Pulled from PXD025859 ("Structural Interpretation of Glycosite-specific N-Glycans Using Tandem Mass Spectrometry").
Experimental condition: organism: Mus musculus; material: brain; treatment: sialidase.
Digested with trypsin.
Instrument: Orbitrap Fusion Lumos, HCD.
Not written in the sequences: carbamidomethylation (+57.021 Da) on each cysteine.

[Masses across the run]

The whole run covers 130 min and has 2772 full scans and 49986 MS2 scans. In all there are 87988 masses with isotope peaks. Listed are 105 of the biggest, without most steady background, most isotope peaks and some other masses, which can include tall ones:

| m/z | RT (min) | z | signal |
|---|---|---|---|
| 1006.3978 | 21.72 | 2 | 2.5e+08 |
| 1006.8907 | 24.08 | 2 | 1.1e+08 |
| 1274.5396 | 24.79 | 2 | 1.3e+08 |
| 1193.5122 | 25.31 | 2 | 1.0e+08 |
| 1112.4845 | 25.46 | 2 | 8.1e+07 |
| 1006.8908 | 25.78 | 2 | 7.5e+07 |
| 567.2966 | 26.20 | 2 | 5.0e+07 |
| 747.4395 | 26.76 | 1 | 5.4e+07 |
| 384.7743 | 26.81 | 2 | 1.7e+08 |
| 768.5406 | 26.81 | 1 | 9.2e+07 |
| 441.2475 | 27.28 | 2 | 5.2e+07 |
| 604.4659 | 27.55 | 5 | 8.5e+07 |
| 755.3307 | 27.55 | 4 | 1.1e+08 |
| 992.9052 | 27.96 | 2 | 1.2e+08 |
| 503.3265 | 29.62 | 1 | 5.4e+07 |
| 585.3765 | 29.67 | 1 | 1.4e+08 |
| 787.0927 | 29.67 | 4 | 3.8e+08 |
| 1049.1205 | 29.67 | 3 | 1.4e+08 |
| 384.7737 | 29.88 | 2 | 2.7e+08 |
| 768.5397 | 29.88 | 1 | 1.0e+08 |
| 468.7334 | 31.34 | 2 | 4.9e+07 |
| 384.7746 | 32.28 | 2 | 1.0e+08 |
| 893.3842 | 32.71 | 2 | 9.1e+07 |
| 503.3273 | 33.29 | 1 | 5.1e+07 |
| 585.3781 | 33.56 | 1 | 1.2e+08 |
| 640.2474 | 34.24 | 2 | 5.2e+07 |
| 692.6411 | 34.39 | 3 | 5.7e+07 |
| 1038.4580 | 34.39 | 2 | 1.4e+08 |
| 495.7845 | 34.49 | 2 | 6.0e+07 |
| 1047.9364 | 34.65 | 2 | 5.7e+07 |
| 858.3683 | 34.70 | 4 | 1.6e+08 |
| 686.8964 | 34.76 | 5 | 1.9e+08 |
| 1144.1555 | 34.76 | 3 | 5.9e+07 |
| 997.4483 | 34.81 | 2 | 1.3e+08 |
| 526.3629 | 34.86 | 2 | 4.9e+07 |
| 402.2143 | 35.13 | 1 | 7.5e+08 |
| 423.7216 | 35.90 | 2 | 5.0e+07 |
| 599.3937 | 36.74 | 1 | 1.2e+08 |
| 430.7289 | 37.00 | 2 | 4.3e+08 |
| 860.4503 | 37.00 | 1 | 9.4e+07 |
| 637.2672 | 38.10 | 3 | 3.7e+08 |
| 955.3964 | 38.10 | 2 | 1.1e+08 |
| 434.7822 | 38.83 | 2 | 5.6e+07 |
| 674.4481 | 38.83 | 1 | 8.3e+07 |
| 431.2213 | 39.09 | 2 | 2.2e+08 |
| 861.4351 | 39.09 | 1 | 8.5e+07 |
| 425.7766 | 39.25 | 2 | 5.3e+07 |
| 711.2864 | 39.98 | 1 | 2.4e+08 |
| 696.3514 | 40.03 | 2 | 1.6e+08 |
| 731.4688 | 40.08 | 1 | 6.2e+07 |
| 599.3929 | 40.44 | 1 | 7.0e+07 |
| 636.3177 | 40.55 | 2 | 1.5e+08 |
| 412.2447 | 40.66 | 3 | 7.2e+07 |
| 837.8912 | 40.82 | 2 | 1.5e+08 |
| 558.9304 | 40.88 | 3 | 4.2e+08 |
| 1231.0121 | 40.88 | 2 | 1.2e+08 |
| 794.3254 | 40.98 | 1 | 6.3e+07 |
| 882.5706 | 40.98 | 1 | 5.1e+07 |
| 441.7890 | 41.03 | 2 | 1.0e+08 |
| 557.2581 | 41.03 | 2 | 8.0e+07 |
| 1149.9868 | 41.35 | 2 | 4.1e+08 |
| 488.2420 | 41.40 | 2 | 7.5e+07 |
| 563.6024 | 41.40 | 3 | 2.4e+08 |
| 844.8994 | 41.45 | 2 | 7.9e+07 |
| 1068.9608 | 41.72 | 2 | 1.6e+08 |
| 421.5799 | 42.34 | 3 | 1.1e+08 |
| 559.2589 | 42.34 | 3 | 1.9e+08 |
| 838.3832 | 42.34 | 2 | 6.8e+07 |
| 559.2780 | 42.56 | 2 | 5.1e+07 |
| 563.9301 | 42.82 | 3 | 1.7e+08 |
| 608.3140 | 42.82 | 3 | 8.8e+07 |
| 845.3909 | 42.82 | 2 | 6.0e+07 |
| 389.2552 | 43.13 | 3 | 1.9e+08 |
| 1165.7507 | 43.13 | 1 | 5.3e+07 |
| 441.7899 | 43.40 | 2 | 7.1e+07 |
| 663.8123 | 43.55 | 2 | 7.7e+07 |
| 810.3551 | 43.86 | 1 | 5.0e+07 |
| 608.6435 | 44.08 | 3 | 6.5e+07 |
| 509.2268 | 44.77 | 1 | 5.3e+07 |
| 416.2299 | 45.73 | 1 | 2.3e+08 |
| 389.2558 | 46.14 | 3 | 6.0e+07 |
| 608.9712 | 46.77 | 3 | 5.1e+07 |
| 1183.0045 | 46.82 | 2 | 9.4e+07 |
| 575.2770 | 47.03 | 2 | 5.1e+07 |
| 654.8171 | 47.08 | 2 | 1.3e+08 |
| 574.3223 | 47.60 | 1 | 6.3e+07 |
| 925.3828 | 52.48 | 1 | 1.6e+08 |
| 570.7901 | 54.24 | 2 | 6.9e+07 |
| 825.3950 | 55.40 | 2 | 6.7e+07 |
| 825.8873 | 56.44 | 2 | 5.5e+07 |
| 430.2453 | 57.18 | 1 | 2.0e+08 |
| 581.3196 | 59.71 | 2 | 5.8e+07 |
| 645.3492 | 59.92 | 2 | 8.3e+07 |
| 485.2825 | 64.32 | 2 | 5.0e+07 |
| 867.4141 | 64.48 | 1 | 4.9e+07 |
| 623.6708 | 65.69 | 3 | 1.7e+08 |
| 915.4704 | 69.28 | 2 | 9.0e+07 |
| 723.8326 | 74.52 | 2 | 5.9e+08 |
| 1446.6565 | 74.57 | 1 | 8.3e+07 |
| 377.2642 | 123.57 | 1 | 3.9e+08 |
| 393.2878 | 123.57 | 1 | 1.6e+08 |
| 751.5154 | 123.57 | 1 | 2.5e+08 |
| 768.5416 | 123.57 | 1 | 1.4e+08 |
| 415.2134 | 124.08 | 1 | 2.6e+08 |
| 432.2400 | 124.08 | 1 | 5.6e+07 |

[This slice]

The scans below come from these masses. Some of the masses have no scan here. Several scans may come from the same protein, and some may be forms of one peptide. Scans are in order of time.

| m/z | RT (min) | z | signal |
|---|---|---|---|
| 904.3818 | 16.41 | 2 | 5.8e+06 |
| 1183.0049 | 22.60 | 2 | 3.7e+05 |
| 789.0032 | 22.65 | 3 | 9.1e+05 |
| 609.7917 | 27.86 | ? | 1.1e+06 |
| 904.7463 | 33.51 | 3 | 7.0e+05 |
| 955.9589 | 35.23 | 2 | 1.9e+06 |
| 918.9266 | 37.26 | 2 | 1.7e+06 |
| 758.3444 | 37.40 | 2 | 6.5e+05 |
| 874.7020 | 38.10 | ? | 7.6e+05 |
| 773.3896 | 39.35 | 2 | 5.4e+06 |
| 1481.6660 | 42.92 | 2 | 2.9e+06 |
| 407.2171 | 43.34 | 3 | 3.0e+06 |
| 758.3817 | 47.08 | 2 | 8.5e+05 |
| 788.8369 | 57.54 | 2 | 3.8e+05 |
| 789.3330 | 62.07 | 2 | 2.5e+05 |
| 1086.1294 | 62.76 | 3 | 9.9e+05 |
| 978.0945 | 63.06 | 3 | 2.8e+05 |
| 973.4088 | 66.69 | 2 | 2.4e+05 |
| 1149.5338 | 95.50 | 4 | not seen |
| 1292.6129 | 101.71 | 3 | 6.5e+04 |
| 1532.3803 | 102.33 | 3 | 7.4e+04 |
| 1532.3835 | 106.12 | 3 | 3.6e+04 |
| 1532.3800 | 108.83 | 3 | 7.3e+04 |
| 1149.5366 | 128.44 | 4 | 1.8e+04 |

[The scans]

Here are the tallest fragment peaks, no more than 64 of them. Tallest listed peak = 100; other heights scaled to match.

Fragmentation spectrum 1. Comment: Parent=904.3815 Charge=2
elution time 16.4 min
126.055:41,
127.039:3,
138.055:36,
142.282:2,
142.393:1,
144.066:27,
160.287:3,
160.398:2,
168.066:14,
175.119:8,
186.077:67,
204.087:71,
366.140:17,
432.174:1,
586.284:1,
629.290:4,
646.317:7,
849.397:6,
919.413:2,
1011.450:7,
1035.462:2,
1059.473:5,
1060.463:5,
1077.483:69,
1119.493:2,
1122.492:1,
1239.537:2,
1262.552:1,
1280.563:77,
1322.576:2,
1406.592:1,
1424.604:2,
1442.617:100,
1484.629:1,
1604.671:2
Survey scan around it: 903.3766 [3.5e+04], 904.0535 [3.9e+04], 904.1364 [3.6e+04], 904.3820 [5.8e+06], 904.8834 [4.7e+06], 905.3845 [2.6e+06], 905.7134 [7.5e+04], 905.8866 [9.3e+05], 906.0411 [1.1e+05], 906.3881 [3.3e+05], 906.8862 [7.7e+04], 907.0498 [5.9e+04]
Explained peaks: no ion series assigned
Sequence: no reliable match

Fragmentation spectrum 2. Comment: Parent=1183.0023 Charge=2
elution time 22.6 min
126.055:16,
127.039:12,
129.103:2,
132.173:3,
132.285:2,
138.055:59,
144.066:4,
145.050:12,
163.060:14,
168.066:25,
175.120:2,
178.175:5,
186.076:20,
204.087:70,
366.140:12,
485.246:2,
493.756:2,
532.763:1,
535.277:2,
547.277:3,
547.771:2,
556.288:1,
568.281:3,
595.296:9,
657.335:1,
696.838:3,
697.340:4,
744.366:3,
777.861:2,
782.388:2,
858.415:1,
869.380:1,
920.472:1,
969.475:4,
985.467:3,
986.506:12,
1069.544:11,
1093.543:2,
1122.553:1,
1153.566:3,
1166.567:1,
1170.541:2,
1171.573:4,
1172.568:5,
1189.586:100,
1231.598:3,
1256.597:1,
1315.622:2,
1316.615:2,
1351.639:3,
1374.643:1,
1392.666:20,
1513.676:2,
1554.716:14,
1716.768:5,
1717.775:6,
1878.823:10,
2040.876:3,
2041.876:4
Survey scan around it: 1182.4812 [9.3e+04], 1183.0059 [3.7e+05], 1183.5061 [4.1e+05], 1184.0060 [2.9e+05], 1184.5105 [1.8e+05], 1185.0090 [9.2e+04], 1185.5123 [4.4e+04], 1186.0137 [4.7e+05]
Explained peaks: 138.055 [HexNAc fragment oxonium], 144.066 [HexNAc fragment oxonium], 168.066 [HexNAc-2H2O oxonium], 175.120 [y(1)], 186.076 [HexNAc-H2O oxonium], 204.087 [HexNAc oxonium], 366.140 [HexHexNAc oxonium], 485.246 [y(3)], 493.756 [Y0 2+], 556.288 [y(4)], 595.296 [Y1 2+], 657.335 [y(5)], 696.838 [Y2 2+], 697.340 [Y2 2+ 13C], 744.366 [y(6)], 777.861 [Y3 2+], 858.415 [y(7)], 986.506 [Y0], 1189.586 [Y1], 1392.666 [Y2], 1554.716 [Y3], 1716.768 [Y4], 1717.775 [Y4 13C], 1878.823 [Y5]
Sequence: KN[+1378.4757]STAYFR
Probability correct: 90%

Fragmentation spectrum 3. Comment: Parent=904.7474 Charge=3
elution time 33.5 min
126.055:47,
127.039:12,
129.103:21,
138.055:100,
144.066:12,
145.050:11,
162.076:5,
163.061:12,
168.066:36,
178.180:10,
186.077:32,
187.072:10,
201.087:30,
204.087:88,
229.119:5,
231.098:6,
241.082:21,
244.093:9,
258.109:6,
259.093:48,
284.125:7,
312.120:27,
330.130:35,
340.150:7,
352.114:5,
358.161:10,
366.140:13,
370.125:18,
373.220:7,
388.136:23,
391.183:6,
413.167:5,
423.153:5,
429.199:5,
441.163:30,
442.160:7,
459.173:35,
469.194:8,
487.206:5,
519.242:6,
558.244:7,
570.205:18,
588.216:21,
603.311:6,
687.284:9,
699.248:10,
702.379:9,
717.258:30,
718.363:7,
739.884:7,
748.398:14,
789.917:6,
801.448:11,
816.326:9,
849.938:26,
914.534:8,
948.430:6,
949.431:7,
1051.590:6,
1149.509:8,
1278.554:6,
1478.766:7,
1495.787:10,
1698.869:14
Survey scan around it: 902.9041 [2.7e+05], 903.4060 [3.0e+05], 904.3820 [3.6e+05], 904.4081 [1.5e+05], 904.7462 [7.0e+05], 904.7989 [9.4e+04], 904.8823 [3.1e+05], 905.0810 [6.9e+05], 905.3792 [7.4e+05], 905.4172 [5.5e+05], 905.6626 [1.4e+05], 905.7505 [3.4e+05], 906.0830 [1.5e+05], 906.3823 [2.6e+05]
Explained peaks: 138.055 [HexNAc fragment oxonium], 144.066 [HexNAc fragment oxonium], 168.066 [HexNAc-2H2O oxonium], 186.077 [HexNAc-H2O oxonium], 204.087 [HexNAc oxonium], 366.140 [HexHexNAc oxonium], 373.220 [y(3)], 429.199 [internal-TEPT], 603.311 [y(5)], 702.379 [y(6)], 748.398 [Y0 2+], 801.448 [y(7)], 849.938 [Y1 2+], 914.534 [y(8)], 1051.590 [y(9)], 1495.787 [Y0], 1698.869 [Y1]
Sequence: AN[+1216.4229]GTTHLVVTEPTR
Probability correct: 90%

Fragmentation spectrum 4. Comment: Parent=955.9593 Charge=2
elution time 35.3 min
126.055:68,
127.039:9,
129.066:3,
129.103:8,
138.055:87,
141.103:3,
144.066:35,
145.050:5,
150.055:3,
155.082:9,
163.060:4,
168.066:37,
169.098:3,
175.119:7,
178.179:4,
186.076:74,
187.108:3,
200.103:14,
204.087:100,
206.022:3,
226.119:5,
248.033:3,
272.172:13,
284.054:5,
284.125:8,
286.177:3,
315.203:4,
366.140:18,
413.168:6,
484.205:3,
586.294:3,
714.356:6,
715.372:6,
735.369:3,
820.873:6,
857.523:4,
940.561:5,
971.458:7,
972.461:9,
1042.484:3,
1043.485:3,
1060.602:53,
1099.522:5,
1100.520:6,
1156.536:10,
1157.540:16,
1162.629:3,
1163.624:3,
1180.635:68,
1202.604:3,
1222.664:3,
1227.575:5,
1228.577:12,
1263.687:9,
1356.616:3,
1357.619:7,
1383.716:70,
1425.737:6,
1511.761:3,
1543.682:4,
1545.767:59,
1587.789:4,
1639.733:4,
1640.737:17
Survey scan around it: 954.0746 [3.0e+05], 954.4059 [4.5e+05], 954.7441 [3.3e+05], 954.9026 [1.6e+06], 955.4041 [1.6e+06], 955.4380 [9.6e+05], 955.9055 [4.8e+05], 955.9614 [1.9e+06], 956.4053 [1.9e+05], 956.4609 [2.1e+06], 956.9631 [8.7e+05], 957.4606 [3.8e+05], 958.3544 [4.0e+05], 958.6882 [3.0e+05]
Explained peaks: 138.055 [HexNAc fragment oxonium], 144.066 [HexNAc fragment oxonium], 168.066 [HexNAc-2H2O oxonium], 169.098 [b(2)-H2O], 175.119 [y(1)], 186.076 [HexNAc-H2O oxonium], 187.108 [b(2)], 200.103 [internal-QA], 204.087 [HexNAc oxonium], 286.177 [b(3)], 366.140 [HexHexNAc oxonium], 715.372 [y(7)-NH3], 735.369 [b(7)], 1180.635 [Y0], 1383.716 [Y1]
Sequence: SVVYSQAITGR + O-linked sugar of composition HexNAc2Hex2 (+730.264 Da) (site open)
Probability correct: 90%

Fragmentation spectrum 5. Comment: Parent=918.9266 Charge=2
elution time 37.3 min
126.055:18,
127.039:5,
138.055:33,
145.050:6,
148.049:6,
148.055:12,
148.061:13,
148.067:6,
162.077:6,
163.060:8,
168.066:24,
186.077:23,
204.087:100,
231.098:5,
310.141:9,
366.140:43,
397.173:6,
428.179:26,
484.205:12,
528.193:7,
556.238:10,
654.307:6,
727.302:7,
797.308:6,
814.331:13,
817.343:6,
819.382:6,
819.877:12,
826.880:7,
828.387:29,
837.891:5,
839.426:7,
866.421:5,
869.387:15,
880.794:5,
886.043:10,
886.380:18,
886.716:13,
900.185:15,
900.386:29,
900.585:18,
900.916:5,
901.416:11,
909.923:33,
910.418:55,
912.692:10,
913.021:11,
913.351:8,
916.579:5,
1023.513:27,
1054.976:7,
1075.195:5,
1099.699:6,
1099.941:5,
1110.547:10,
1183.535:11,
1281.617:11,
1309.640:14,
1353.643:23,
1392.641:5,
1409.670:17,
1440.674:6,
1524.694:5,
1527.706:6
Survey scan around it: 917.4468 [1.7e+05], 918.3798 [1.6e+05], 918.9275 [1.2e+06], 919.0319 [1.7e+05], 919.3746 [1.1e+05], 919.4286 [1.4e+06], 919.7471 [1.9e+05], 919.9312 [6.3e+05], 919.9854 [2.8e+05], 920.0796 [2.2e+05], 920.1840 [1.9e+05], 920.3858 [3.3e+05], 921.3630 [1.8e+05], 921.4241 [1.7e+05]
Explained peaks: 654.307 [y(5)], 797.308 [y(6)-NH3], 814.331 [y(6)], 909.923 [parent-H2O 2+], 910.418 [b(7)], 1023.513 [b(8)], 1183.535 [b(9)]
Sequence: RLQEDMHICNETYK
Probability correct: 45%
Not ruled out: something unlisted (prob. 55%)

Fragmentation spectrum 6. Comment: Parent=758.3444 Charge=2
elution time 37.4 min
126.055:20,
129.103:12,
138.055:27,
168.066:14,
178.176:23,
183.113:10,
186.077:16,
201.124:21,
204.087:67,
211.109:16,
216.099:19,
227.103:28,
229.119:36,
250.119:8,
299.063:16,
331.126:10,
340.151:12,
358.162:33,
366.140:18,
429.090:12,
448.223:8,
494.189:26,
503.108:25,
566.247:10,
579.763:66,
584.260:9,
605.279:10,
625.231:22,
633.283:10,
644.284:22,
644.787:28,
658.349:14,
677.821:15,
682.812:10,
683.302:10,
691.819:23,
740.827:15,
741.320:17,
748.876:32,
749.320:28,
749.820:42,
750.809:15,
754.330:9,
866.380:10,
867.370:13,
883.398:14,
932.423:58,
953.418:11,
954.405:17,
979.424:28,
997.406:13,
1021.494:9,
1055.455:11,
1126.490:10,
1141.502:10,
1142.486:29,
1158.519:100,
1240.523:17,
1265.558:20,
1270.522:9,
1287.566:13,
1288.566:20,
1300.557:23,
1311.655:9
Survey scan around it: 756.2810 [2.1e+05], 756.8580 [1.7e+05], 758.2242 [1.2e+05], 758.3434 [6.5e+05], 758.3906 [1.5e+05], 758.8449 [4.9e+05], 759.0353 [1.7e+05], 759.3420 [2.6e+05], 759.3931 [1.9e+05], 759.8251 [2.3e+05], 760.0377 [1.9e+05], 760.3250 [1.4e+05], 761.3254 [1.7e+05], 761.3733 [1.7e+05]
Explained peaks: 201.124 [a(2)], 211.109 [b(2)-H2O], 227.103 [internal-EP], 229.119 [b(2)], 340.151 [b(3)-H2O], 358.162 [b(3)], 566.247 [b(5)-H2O], 579.763 [y(10) 2+], 584.260 [b(5)], 605.279 [y(5)], 633.283 [b(11)-H2O 2+], 644.284 [y(11) 2+], 644.787 [y(11) 2+ 13C], 682.812 [b(12)-H2O 2+], 683.302 [b(12)-NH3 2+], 691.819 [b(12) 2+], 749.820 [parent-NH3 2+], 932.423 [y(8)], 1141.502 [y(10)-NH3], 1158.519 [y(10)], 1265.558 [b(11)-H2O], 1287.566 [y(11)], 1288.566 [y(11) 13C]
Sequence: EVEPEPTEEKDVD
Probability correct: 80%
Not ruled out: something unlisted (prob. 20%)

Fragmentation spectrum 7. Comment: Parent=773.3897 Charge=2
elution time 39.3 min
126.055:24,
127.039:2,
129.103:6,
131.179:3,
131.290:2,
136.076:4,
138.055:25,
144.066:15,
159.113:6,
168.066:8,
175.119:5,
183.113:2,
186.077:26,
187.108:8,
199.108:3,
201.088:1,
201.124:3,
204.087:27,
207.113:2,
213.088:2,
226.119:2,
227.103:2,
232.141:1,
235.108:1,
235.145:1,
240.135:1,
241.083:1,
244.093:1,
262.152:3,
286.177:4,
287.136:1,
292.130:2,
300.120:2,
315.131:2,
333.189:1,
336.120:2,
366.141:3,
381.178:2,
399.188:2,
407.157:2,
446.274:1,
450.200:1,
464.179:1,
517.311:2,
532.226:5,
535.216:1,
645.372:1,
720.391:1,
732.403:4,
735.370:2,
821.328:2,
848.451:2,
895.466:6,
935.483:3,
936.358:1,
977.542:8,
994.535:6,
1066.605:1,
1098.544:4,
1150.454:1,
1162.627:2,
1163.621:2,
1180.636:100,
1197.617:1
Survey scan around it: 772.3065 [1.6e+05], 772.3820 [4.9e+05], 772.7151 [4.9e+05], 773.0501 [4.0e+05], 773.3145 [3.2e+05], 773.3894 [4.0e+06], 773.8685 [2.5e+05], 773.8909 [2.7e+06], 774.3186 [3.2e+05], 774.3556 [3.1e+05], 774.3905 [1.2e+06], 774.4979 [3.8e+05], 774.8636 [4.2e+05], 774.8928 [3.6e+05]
Explained peaks: 136.076 [imm. Y], 138.055 [HexNAc fragment oxonium], 144.066 [HexNAc fragment oxonium], 159.113 [a(2)], 168.066 [HexNAc-2H2O oxonium], 175.119 [y(1)], 186.077 [HexNAc-H2O oxonium], 187.108 [b(2)], 204.087 [HexNAc oxonium], 232.141 [y(2)], 286.177 [b(3)], 287.136 [internal-SQA], 333.189 [y(3)], 366.141 [HexHexNAc oxonium], 446.274 [y(4)], 450.200 [internal-YSQA], 517.311 [y(5)], 645.372 [y(6)], 732.403 [y(7)], 735.370 [b(7)], 848.451 [b(8)], 895.466 [y(8)], 994.535 [y(9)], 1180.636 [Y0]
Sequence: SVVYSQAITGR plus O-linked sugar of composition HexNAc1Hex1 (+365.132 Da), site not determined
Probability correct: 90%

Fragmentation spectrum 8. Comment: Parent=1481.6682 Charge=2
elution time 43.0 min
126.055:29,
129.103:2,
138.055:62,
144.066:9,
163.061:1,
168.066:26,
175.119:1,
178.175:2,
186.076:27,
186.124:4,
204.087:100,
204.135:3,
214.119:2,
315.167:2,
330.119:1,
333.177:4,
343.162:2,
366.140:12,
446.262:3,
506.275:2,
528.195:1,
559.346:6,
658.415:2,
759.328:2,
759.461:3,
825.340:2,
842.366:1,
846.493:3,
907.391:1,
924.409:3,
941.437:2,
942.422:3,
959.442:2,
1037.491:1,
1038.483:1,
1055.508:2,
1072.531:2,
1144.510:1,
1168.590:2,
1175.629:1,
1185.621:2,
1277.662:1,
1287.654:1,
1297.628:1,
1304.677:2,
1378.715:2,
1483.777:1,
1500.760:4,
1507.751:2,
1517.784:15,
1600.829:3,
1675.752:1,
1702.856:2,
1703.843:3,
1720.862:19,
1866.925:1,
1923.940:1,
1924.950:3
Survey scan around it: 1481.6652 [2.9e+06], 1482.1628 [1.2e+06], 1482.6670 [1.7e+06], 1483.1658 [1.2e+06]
Explained peaks: 129.103 [y(1)-H2O], 138.055 [HexNAc fragment oxonium], 144.066 [HexNAc fragment oxonium], 168.066 [HexNAc-2H2O oxonium], 186.076 [HexNAc-H2O oxonium], 186.124 [a(2)], 204.087 [HexNAc oxonium], 204.135 [y(2)], 214.119 [b(2)], 315.167 [a(3)], 333.177 [y(3)], 343.162 [b(3)], 366.140 [HexHexNAc oxonium], 446.262 [y(4)], 528.195 [Hex2HexNAc oxonium], 559.346 [y(5)], 658.415 [y(6)], 759.328 [b(7)], 759.461 [y(7)], 842.366 [b(8)-H2O], 846.493 [y(8)], 941.437 [b(9)-H2O], 942.422 [b(9)-NH3], 959.442 [b(9)], 1055.508 [b(10)-NH3], 1072.531 [b(10)], 1168.590 [b(11)-NH3], 1175.629 [y(11)], 1185.621 [b(11)], 1287.654 [y(12)-NH3], 1297.628 [b(12)-NH3], 1304.677 [y(12)], 1517.784 [Y0], 1720.862 [Y1], 1866.925 [Y1+Fuc], 1923.940 [Y2], 1924.950 [Y2 13C]
Sequence: NVETNNSTVLIEGK + an N-glycan of composition HexNAc4Hex3Fuc1 (+1444.534 Da) (site open)
Probability correct: 90%

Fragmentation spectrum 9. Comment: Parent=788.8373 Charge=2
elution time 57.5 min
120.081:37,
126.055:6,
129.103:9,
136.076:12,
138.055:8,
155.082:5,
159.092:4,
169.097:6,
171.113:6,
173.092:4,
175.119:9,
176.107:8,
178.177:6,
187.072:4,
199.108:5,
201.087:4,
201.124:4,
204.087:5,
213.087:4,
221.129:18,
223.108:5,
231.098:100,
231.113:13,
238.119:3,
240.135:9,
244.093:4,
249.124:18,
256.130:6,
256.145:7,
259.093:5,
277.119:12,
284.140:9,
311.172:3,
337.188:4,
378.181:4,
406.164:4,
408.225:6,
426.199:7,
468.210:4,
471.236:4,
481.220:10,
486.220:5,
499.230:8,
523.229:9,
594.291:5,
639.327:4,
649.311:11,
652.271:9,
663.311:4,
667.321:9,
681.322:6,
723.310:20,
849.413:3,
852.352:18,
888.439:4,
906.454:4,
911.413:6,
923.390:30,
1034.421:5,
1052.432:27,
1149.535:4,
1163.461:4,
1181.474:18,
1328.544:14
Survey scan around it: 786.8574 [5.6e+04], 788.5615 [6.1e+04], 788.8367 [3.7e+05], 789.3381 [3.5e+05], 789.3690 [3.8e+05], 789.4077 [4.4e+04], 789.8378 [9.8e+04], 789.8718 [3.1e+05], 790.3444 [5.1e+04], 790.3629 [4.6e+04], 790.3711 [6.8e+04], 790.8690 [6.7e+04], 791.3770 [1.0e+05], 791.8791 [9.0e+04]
Explained peaks: 120.081 [imm. F], 173.092 [internal-EA-CO], 175.119 [y(1)], 201.087 [internal-EA], 221.129 [a(2)], 231.098 [internal-EE-CO], 231.113 [b(2)-H2O], 249.124 [b(2)], 259.093 [internal-EE], 277.119 [internal-FE], 378.181 [b(3)-H2O], 406.164 [internal-FEE], 523.229 [y(4)], 652.271 [y(5)], 723.310 [y(6)], 852.352 [y(7)], 923.390 [y(8)], 1034.421 [y(9)-H2O], 1052.432 [y(9)], 1163.461 [y(10)-H2O], 1181.474 [y(10)], 1328.544 [y(11)]
Sequence: FTFEEAEAECTSR
Probability correct: 99%

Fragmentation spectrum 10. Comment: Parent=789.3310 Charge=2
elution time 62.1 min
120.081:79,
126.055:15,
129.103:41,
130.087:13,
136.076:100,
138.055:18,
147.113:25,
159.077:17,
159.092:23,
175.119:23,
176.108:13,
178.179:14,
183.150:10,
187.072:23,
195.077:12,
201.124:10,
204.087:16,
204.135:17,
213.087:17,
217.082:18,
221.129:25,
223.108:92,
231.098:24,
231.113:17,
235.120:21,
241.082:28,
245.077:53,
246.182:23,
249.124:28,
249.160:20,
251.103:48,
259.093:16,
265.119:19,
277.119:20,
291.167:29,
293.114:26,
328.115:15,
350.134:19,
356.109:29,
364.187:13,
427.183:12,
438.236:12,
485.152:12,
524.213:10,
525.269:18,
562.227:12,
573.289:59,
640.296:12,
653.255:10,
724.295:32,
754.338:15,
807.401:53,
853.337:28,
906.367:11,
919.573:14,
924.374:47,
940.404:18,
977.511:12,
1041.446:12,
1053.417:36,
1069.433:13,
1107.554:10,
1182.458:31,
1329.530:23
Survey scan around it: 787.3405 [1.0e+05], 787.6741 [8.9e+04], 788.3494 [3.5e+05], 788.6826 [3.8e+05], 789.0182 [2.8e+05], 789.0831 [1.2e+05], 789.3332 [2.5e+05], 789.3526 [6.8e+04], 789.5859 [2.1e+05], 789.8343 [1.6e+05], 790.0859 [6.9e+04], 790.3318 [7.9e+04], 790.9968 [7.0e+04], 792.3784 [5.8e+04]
Explained peaks: no ion series assigned
Sequence: no reliable match

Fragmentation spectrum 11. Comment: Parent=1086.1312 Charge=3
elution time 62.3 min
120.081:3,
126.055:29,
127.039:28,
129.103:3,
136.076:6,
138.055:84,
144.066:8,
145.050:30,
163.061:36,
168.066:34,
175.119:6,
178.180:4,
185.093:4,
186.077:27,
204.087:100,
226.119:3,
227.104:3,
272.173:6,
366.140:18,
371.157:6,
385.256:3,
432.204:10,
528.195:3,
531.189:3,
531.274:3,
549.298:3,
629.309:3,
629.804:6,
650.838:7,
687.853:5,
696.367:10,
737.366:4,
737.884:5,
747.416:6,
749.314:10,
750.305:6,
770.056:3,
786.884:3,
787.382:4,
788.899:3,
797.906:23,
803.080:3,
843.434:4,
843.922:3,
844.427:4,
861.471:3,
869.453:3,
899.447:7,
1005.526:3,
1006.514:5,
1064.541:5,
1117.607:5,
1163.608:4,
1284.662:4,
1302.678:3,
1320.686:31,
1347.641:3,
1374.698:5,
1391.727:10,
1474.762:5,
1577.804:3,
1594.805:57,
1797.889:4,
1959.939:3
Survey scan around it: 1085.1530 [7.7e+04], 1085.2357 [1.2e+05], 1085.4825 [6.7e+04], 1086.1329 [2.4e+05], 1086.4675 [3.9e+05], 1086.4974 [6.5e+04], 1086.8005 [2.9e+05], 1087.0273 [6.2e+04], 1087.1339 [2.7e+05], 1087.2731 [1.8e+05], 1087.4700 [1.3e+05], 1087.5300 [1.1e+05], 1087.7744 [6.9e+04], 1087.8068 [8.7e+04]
Explained peaks: 120.081 [imm. F], 138.055 [HexNAc fragment oxonium], 144.066 [HexNAc fragment oxonium], 168.066 [HexNAc-2H2O oxonium], 175.119 [y(1)], 186.077 [HexNAc-H2O oxonium], 204.087 [HexNAc oxonium], 272.173 [y(2)], 366.140 [HexHexNAc oxonium], 385.256 [y(3)], 432.204 [b(3)], 528.195 [Hex2HexNAc oxonium], 531.274 [b(4)], 549.298 [y(10) 2+], 696.367 [Y0 2+], 747.416 [y(7)], 797.906 [Y1 2+], 844.427 [y(8)-NH3], 899.447 [Y2 2+], 1391.727 [Y0], 1594.805 [Y1], 1797.889 [Y2], 1959.939 [Y3]
Sequence: FFHVNGSAFLPR carrying about 1865 Da of N-glycan of unsettled composition
Probability correct: 90%

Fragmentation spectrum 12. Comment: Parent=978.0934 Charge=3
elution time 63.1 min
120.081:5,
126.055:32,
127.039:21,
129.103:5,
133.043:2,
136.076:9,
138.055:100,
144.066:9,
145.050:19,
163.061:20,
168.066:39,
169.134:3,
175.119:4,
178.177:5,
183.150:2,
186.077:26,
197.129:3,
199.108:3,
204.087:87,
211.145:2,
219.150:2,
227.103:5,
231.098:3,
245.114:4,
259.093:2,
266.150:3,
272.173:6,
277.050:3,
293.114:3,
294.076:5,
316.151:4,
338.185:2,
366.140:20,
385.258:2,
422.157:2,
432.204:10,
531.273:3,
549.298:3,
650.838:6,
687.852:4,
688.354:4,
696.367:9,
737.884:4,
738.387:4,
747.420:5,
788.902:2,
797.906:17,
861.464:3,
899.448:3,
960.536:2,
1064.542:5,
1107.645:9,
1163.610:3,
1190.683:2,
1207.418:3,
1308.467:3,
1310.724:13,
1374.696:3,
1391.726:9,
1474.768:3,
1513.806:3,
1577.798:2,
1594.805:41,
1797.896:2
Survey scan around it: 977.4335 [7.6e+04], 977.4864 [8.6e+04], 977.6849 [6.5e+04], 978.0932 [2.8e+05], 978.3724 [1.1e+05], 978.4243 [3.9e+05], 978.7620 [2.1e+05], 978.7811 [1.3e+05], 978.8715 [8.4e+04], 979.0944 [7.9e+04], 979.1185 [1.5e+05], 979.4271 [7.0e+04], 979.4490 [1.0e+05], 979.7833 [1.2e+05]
Explained peaks: 120.081 [imm. F], 138.055 [HexNAc fragment oxonium], 144.066 [HexNAc fragment oxonium], 168.066 [HexNAc-2H2O oxonium], 175.119 [y(1)], 183.150 [internal-LP-CO], 186.077 [HexNAc-H2O oxonium], 204.087 [HexNAc oxonium], 211.145 [internal-LP], 272.173 [y(2)], 366.140 [HexHexNAc oxonium], 385.258 [y(3)], 432.204 [b(3)], 531.273 [b(4)], 549.298 [y(10) 2+], 696.367 [Y0 2+], 747.420 [y(7)], 797.906 [Y1 2+], 861.464 [y(8)], 899.448 [Y2 2+], 960.536 [y(9)], 1391.726 [Y0], 1594.805 [Y1], 1797.896 [Y2]
Sequence: FFHVN[+1540.5285]GSAFLPR
Probability correct: 90%

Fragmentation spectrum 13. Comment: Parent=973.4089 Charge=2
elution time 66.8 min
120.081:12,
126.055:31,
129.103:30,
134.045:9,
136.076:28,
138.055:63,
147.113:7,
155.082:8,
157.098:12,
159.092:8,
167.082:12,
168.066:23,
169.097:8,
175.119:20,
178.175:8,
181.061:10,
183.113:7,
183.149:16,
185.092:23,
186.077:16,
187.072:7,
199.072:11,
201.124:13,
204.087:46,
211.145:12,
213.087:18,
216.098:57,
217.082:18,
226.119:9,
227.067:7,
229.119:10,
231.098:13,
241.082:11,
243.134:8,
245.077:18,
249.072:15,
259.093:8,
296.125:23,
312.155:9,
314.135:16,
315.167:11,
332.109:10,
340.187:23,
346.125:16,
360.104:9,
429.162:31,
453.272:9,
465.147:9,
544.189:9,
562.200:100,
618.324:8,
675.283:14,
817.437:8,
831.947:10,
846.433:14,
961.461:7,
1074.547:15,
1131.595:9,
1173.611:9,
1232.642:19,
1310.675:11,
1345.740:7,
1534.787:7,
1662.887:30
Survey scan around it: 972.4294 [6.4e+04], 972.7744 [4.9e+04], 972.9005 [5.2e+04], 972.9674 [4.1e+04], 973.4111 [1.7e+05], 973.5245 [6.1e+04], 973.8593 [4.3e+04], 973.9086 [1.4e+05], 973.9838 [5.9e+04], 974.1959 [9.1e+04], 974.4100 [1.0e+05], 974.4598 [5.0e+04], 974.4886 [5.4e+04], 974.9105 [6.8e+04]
Explained peaks: 134.045 [y(1)], 183.113 [b(2)-H2O], 201.124 [b(2)], 249.072 [y(2)], 312.155 [b(3)-H2O], 360.104 [y(3)-H2O], 465.147 [y(4)], 544.189 [y(5)-H2O], 562.200 [y(5)], 675.283 [y(6)]
Sequence: VTEDENDEPIEIPSEDD
Probability correct: 90%

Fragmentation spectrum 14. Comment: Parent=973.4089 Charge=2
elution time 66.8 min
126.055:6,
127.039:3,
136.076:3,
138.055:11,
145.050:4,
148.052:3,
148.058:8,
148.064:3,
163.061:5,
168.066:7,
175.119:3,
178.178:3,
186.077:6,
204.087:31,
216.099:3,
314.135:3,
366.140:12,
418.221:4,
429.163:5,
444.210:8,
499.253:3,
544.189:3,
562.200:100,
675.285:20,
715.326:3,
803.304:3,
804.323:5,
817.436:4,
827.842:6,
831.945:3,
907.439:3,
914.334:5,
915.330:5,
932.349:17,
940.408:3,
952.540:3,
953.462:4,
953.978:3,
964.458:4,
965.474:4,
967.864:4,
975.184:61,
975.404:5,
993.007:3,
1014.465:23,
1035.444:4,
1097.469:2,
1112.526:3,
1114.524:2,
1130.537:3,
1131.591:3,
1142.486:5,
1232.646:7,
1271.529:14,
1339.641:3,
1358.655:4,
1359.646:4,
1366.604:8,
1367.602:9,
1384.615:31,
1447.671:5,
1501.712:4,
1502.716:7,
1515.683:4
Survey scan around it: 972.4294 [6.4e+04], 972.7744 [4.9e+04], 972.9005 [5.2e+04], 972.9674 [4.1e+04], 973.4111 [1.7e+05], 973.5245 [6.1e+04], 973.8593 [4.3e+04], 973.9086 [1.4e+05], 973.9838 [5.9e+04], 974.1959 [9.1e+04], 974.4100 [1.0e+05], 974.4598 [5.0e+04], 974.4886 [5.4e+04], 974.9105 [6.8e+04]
Explained peaks: 314.135 [internal-PSE], 429.163 [internal-PSED], 544.189 [y(5)-H2O], 562.200 [y(5)], 675.285 [y(6)], 803.304 [b(7)], 804.323 [y(7)], 914.334 [b(8)-H2O], 915.330 [b(8)-NH3], 932.349 [b(8)], 1014.465 [y(9)], 1142.486 [b(10)], 1271.529 [b(11)], 1366.604 [b(12)-H2O], 1367.602 [b(12)-H2O 13C], 1384.615 [b(12)]
Sequence: VTEDENDEPIEIPSEDD
Probability correct: 90%

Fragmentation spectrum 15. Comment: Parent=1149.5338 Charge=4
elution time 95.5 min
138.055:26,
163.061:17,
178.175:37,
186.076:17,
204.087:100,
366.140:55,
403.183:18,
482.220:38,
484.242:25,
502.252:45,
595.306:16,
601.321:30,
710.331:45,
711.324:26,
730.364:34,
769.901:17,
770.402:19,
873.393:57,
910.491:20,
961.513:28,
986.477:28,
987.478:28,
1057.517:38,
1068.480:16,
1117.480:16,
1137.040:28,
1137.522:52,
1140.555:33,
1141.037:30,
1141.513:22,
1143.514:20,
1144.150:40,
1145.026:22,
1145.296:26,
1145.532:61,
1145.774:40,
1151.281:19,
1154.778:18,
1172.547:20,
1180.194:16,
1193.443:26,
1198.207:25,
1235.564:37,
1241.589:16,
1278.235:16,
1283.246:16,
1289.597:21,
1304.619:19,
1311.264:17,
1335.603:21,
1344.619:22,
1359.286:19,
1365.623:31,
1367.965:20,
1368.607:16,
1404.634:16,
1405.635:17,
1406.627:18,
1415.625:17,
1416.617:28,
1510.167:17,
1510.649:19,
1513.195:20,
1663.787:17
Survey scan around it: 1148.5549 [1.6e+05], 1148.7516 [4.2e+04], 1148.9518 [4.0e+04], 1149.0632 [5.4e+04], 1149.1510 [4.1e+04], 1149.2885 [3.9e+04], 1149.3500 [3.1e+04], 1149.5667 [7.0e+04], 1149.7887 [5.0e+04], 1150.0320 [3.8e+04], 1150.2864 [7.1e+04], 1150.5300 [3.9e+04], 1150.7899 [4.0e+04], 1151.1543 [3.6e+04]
Explained peaks: 403.183 [b(4)], 482.220 [y(3)], 484.242 [b(5)-H2O], 502.252 [b(5)], 595.306 [y(4)], 601.321 [b(6)], 710.331 [y(5)], 730.364 [b(7)], 873.393 [y(6)], 986.477 [y(7)], 987.478 [y(7) 13C], 1057.517 [y(8)], 1140.555 [b(21)-H2O 2+], 1145.026 [parent-H2O 4+], 1368.607 [y(22)-NH3 2+], 1415.625 [y(11)], 1416.617 [y(11) 13C]
Sequence: VSDTVVEPYNATVSVH[+15.9949]QLVENTDETYCIDNEALYDICFR
Probability correct: 20%
Not ruled out: VSDTVVEP[+15.9949]YNATVSVHQLVENTDETYCIDNEALYDICFR (prob. 10%); something unlisted (prob. 70%)
Positional isomers that this scan does not fully resolve.

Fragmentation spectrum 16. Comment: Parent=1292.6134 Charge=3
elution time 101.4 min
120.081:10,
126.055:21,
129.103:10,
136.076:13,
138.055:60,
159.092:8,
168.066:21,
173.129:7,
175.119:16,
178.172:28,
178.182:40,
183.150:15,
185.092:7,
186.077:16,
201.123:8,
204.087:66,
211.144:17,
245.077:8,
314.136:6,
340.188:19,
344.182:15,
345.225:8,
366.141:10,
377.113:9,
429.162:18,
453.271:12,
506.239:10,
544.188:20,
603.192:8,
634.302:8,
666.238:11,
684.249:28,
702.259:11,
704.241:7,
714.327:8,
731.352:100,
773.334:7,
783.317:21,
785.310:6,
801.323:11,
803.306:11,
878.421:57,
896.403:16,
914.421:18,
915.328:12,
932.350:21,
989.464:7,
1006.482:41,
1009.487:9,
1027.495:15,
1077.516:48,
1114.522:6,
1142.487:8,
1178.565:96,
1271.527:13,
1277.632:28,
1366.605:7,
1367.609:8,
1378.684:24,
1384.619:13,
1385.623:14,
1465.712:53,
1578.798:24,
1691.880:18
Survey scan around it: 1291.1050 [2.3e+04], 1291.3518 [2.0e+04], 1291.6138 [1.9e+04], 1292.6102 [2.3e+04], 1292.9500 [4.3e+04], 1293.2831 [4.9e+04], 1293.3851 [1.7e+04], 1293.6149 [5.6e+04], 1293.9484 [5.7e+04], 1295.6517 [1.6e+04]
Explained peaks: no ion series assigned
Sequence: unknown

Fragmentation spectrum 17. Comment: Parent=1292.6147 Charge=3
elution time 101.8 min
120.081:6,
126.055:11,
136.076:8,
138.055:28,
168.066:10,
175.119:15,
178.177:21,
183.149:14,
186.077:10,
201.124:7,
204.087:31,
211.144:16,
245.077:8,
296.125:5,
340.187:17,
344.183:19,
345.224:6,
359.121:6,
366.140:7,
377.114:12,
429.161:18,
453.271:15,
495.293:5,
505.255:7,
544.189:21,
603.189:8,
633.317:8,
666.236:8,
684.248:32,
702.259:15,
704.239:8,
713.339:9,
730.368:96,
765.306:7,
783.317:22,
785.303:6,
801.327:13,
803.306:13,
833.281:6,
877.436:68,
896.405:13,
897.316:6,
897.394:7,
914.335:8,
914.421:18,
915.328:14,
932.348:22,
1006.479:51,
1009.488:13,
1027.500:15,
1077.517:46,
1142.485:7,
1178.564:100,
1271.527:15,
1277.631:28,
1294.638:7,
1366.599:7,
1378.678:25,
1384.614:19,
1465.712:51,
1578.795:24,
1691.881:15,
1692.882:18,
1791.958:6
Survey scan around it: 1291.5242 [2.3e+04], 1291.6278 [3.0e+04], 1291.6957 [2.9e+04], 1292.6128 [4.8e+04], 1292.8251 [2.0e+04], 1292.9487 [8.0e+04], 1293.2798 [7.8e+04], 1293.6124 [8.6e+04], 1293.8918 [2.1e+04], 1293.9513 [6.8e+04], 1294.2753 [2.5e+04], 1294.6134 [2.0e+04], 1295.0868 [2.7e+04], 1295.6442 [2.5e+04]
Compared with scan 14, this peptide measures about 1930.02 Da heavier. Recurring here: that scan's b(7), b(8), b(10), b(11) and b(12).
Explained peaks: 120.081 [imm. F], 175.119 [y(1)], 183.149 [internal-PI-CO], 201.124 [b(2)], 211.144 [internal-PI], 245.077 [internal-ED], 340.187 [internal-EPI], 345.224 [y(3)], 359.121 [internal-DEN], 429.161 [internal-PSED], 453.271 [internal-PIEI], 505.255 [y(4)], 544.189 [internal-PSEDD], 633.317 [y(6)], 713.339 [y(7)-NH3], 730.368 [y(7)], 785.303 [b(7)-H2O], 803.306 [b(7)], 877.436 [y(8)], 914.335 [b(8)-H2O], 915.328 [b(8)-NH3], 932.348 [b(8)], 1006.479 [y(9)], 1077.517 [y(10)], 1142.485 [b(10)], 1178.564 [y(11)], 1271.527 [b(11)], 1277.631 [y(12)], 1294.638 [y(25)-NH3 2+], 1366.599 [b(12)-H2O], 1378.678 [y(13)], 1384.614 [b(12)], 1465.712 [y(14)], 1578.795 [y(15)], 1691.881 [y(16)], 1692.882 [y(16) 13C]
Sequence: VTEDENDEPIEIPSEDDGTVLLSTVTAQ[+0.9840]FPGACGLR
Probability correct: 99%

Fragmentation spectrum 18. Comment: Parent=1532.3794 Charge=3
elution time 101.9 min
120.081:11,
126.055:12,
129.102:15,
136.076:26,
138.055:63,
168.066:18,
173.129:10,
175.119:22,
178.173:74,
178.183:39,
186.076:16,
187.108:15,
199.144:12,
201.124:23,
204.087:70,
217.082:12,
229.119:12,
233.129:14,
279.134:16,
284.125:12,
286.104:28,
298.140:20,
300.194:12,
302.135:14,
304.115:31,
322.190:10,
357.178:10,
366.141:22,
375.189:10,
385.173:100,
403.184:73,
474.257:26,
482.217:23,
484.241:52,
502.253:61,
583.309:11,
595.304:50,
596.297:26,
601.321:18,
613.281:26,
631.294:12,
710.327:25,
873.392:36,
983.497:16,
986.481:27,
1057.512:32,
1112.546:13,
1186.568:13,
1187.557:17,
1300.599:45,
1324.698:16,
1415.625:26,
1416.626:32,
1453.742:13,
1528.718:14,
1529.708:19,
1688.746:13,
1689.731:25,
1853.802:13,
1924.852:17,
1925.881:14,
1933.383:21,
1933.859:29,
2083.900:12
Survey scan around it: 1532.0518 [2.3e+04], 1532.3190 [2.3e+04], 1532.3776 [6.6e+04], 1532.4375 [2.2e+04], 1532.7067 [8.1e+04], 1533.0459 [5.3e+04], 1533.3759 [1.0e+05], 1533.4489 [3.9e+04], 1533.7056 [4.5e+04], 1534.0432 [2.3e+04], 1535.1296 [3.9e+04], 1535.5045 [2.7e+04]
Explained peaks: 120.081 [imm. F], 136.076 [imm. Y], 173.129 [internal-TV-CO], 175.119 [y(1)], 187.108 [b(2)], 199.144 [internal-VV], 201.124 [internal-TV], 217.082 [internal-DT], 229.119 [internal-VE], 284.125 [b(3)-H2O], 286.104 [internal-SDT-H2O], 300.194 [internal-TVV], 302.135 [b(3)], 304.115 [internal-SDT], 322.190 [y(2)], 375.189 [a(4)], 385.173 [b(4)-H2O], 403.184 [b(4)], 474.257 [a(5)], 482.217 [y(3)], 484.241 [b(5)-H2O], 502.253 [b(5)], 583.309 [b(6)-H2O], 595.304 [y(4)], 601.321 [b(6)], 710.327 [y(5)], 873.392 [y(6)], 986.481 [y(7)], 1057.512 [y(8)], 1186.568 [y(9)], 1300.599 [y(10)], 1415.625 [y(11)], 1416.626 [y(11) 13C], 1528.718 [y(12)], 1688.746 [y(13)], 1924.852 [y(32)-NH3 2+], 1933.383 [y(32) 2+]
Sequence: VSDTVVEPYNATVSVH[+15.9949]QLVENTDETYCIDNEALYDICFR
Probability correct: 40%
Not ruled out: VSDTVVEP[+15.9949]YNATVSVHQLVENTDETYCIDNEALYDICFR (prob. 20%); something unlisted (prob. 40%)
Positional isomers that this scan does not fully resolve.

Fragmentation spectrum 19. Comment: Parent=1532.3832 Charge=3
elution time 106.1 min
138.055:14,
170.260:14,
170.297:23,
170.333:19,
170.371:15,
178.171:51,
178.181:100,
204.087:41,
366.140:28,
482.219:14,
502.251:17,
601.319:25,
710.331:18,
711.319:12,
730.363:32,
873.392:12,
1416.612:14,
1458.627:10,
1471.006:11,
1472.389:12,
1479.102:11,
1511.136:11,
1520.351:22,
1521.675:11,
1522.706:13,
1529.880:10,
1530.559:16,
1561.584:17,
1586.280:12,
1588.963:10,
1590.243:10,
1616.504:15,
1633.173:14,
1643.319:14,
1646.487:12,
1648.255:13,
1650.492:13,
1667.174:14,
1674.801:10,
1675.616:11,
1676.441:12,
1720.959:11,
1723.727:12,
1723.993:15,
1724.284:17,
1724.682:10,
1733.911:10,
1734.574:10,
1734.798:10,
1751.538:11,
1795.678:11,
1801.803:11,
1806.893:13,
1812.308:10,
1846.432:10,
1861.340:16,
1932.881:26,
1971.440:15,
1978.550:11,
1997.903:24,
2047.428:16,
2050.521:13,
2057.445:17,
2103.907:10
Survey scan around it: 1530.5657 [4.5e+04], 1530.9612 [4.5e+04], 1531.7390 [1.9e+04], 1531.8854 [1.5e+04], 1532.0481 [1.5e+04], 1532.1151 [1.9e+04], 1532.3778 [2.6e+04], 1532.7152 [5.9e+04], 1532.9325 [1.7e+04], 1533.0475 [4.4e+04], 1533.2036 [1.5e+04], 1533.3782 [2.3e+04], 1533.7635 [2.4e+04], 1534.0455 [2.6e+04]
Explained peaks: 482.219 [y(3)], 502.251 [b(5)], 601.319 [b(6)], 710.331 [y(5)], 730.363 [b(7)], 873.392 [y(6)], 1648.255 [b(29) 2+], 1997.903 [y(33) 2+], 2047.428 [y(34) 2+], 2057.445 [b(36) 2+]
Sequence: VSDTVVEPYNATVSVH[+15.9949]QLVENTDETYCIDNEALYDICFR
Probability correct: 20%
Not ruled out: VSDTVVEP[+15.9949]YNATVSVHQLVENTDETYCIDNEALYDICFR (prob. 10%); something unlisted (prob. 70%)
Positional isomers that this scan does not fully resolve.

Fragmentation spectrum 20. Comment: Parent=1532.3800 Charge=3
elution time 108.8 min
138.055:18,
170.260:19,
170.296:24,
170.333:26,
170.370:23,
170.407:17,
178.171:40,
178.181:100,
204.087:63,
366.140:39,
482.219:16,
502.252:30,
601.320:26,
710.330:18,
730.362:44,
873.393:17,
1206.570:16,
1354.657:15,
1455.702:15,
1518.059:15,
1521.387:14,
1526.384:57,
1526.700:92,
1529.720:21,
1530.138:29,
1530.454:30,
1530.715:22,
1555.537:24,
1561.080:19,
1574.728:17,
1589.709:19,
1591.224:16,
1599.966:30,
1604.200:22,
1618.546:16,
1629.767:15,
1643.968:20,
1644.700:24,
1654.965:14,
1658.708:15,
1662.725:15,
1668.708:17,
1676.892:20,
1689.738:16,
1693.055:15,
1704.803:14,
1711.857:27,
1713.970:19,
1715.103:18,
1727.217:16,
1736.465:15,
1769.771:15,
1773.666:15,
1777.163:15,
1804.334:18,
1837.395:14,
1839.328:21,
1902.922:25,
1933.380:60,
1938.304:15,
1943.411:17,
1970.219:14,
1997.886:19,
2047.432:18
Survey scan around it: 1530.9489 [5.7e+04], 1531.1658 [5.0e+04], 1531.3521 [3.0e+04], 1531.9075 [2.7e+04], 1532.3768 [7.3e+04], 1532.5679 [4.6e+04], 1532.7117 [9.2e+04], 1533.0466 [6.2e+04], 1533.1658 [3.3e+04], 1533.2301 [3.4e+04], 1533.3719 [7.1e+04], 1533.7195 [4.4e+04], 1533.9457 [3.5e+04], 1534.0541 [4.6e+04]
Explained peaks: 482.219 [y(3)], 502.252 [b(5)], 601.320 [b(6)], 710.330 [y(5)], 730.362 [b(7)], 873.393 [y(6)], 1526.700 [parent-NH3 3+], 1933.380 [y(32) 2+], 1997.886 [y(33) 2+], 2047.432 [y(34) 2+]
Sequence: VSDTVVEPYNATVSVH[+15.9949]QLVENTDETYCIDNEALYDICFR
Probability correct: 20%
Not ruled out: VSDTVVEP[+15.9949]YNATVSVHQLVENTDETYCIDNEALYDICFR (prob. 10%); something unlisted (prob. 70%)
Positional isomers that this scan does not fully resolve.

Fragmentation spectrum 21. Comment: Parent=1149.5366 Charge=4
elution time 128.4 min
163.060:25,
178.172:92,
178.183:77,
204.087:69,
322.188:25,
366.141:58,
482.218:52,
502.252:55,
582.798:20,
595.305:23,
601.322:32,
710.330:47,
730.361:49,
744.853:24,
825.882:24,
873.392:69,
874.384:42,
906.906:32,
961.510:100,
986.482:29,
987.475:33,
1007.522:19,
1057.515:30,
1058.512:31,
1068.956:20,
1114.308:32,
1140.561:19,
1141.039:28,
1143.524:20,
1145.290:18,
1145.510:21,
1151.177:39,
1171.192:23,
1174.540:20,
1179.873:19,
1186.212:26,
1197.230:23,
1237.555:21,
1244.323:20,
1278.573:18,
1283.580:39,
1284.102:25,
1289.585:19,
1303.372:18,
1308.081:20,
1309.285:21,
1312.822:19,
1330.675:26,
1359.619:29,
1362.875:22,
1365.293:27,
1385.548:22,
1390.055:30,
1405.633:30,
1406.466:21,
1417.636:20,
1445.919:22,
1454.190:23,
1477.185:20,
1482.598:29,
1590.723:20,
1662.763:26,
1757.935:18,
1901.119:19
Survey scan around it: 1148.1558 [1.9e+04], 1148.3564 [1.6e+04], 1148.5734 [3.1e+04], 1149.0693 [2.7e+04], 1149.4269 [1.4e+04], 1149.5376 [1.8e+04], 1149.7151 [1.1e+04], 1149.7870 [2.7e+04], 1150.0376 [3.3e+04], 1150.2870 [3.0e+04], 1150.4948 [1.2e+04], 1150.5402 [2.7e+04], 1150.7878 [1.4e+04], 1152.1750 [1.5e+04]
Explained peaks: 322.188 [y(2)], 482.218 [y(3)], 502.252 [b(5)], 595.305 [y(4)], 601.322 [b(6)], 710.330 [y(5)], 730.361 [b(7)], 873.392 [y(6)], 986.482 [y(7)], 1057.515 [y(8)], 1058.512 [y(8) 13C], 1140.561 [b(21)-H2O 2+], 1141.039 [b(21)-NH3 2+], 1283.580 [y(10)-NH3], 1365.293 [y(34) 3+], 1454.190 [b(26) 2+], 1590.723 [b(28) 2+]
Sequence: VSDTVVEPYNATVSVH[+15.9949]QLVENTDETYCIDNEALYDICFR
Probability correct: 20%
Not ruled out: VSDTVVEP[+15.9949]YNATVSVHQLVENTDETYCIDNEALYDICFR (prob. 15%); something unlisted (prob. 65%)
Positional isomers that this scan does not fully resolve.

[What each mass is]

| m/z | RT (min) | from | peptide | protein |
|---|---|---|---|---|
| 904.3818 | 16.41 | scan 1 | unknown | - |
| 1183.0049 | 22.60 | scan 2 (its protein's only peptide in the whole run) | KN[+1378.4757]STAYFR | Poglut1 (rests on one peptide) |
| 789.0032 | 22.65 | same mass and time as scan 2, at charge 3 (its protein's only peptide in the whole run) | KN[+1378.4757]STAYFR | Poglut1 (rests on one peptide) |
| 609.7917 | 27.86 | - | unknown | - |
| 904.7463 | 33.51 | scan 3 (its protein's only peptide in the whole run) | AN[+1216.4229]GTTHLVVTEPTR | Cntn3 (rests on one peptide) |
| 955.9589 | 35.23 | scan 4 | SVVYSQAITGR with O-linked sugar of composition HexNAc2Hex2 (+730.264 Da) (unlocalised) | Vcan |
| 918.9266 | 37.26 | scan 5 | RLQEDMHICNETYK (only a guess) | Arpp21, if the peptide is right |
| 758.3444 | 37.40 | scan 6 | EVEPEPTEEKDVD (uncertain) | Eif2s2, if the peptide is right |
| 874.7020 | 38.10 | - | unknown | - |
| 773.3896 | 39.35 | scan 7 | SVVYSQAITGR + O-linked sugar of composition HexNAc1Hex1 (+365.132 Da) (site open) | Vcan |
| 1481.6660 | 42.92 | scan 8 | NVETNNSTVLIEGK, carrying an N-glycan of composition HexNAc4Hex3Fuc1 (+1444.534 Da) at an undetermined site | Dpp6 |
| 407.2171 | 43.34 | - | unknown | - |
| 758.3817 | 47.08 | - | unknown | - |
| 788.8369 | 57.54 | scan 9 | FTFEEAEAECTSR | Vcan |
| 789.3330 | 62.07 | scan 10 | unknown | - |
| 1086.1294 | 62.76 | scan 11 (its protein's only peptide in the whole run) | FFHVNGSAFLPR, glycosylated (about 1865 Da of glycan, composition uncertain) | Btbd17 (rests on one peptide) |
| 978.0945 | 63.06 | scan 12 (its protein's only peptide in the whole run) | FFHVN[+1540.5285]GSAFLPR | Btbd17 (rests on one peptide) |
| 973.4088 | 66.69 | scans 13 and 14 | VTEDENDEPIEIPSEDD | Tardbp |
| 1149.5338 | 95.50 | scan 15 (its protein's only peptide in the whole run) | VSDTVVEPYNATVSVH[+15.9949]QLVENTDETYCIDNEALYDICFR (only a guess) | Tubulin beta-1 chain (P09203), if the peptide is right (rests on one peptide) |
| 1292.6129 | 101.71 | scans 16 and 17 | VTEDENDEPIEIPSEDDGTVLLSTVTAQ[+0.9840]FPGACGLR | Tardbp |
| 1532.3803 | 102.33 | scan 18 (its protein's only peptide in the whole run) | VSDTVVEPYNATVSVH[+15.9949]QLVENTDETYCIDNEALYDICFR (only a guess) | Tubulin beta-1 chain (P09203), if the peptide is right (rests on one peptide) |
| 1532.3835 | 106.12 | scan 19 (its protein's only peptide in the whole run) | VSDTVVEPYNATVSVH[+15.9949]QLVENTDETYCIDNEALYDICFR (only a guess) | Tubulin beta-1 chain (P09203), if the peptide is right (rests on one peptide) |
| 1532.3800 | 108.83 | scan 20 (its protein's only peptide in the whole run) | VSDTVVEPYNATVSVH[+15.9949]QLVENTDETYCIDNEALYDICFR (only a guess) | Tubulin beta-1 chain (P09203), if the peptide is right (rests on one peptide) |
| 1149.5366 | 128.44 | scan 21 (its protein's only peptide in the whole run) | VSDTVVEPYNATVSVH[+15.9949]QLVENTDETYCIDNEALYDICFR (only a guess) | Tubulin beta-1 chain (P09203), if the peptide is right (rests on one peptide) |

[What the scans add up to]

- Scans 4, 7 and 9: 2 peptides of Versican core protein (Vcan, Q62059). These scans cover residues 261-273 and 412-422 of its 3357 residues.
- Scans 13, 14 and 17: 2 peptides of TAR DNA-binding protein 43 (Tardbp, Q921F2). These scans cover residues 7-42 of its 414 residues.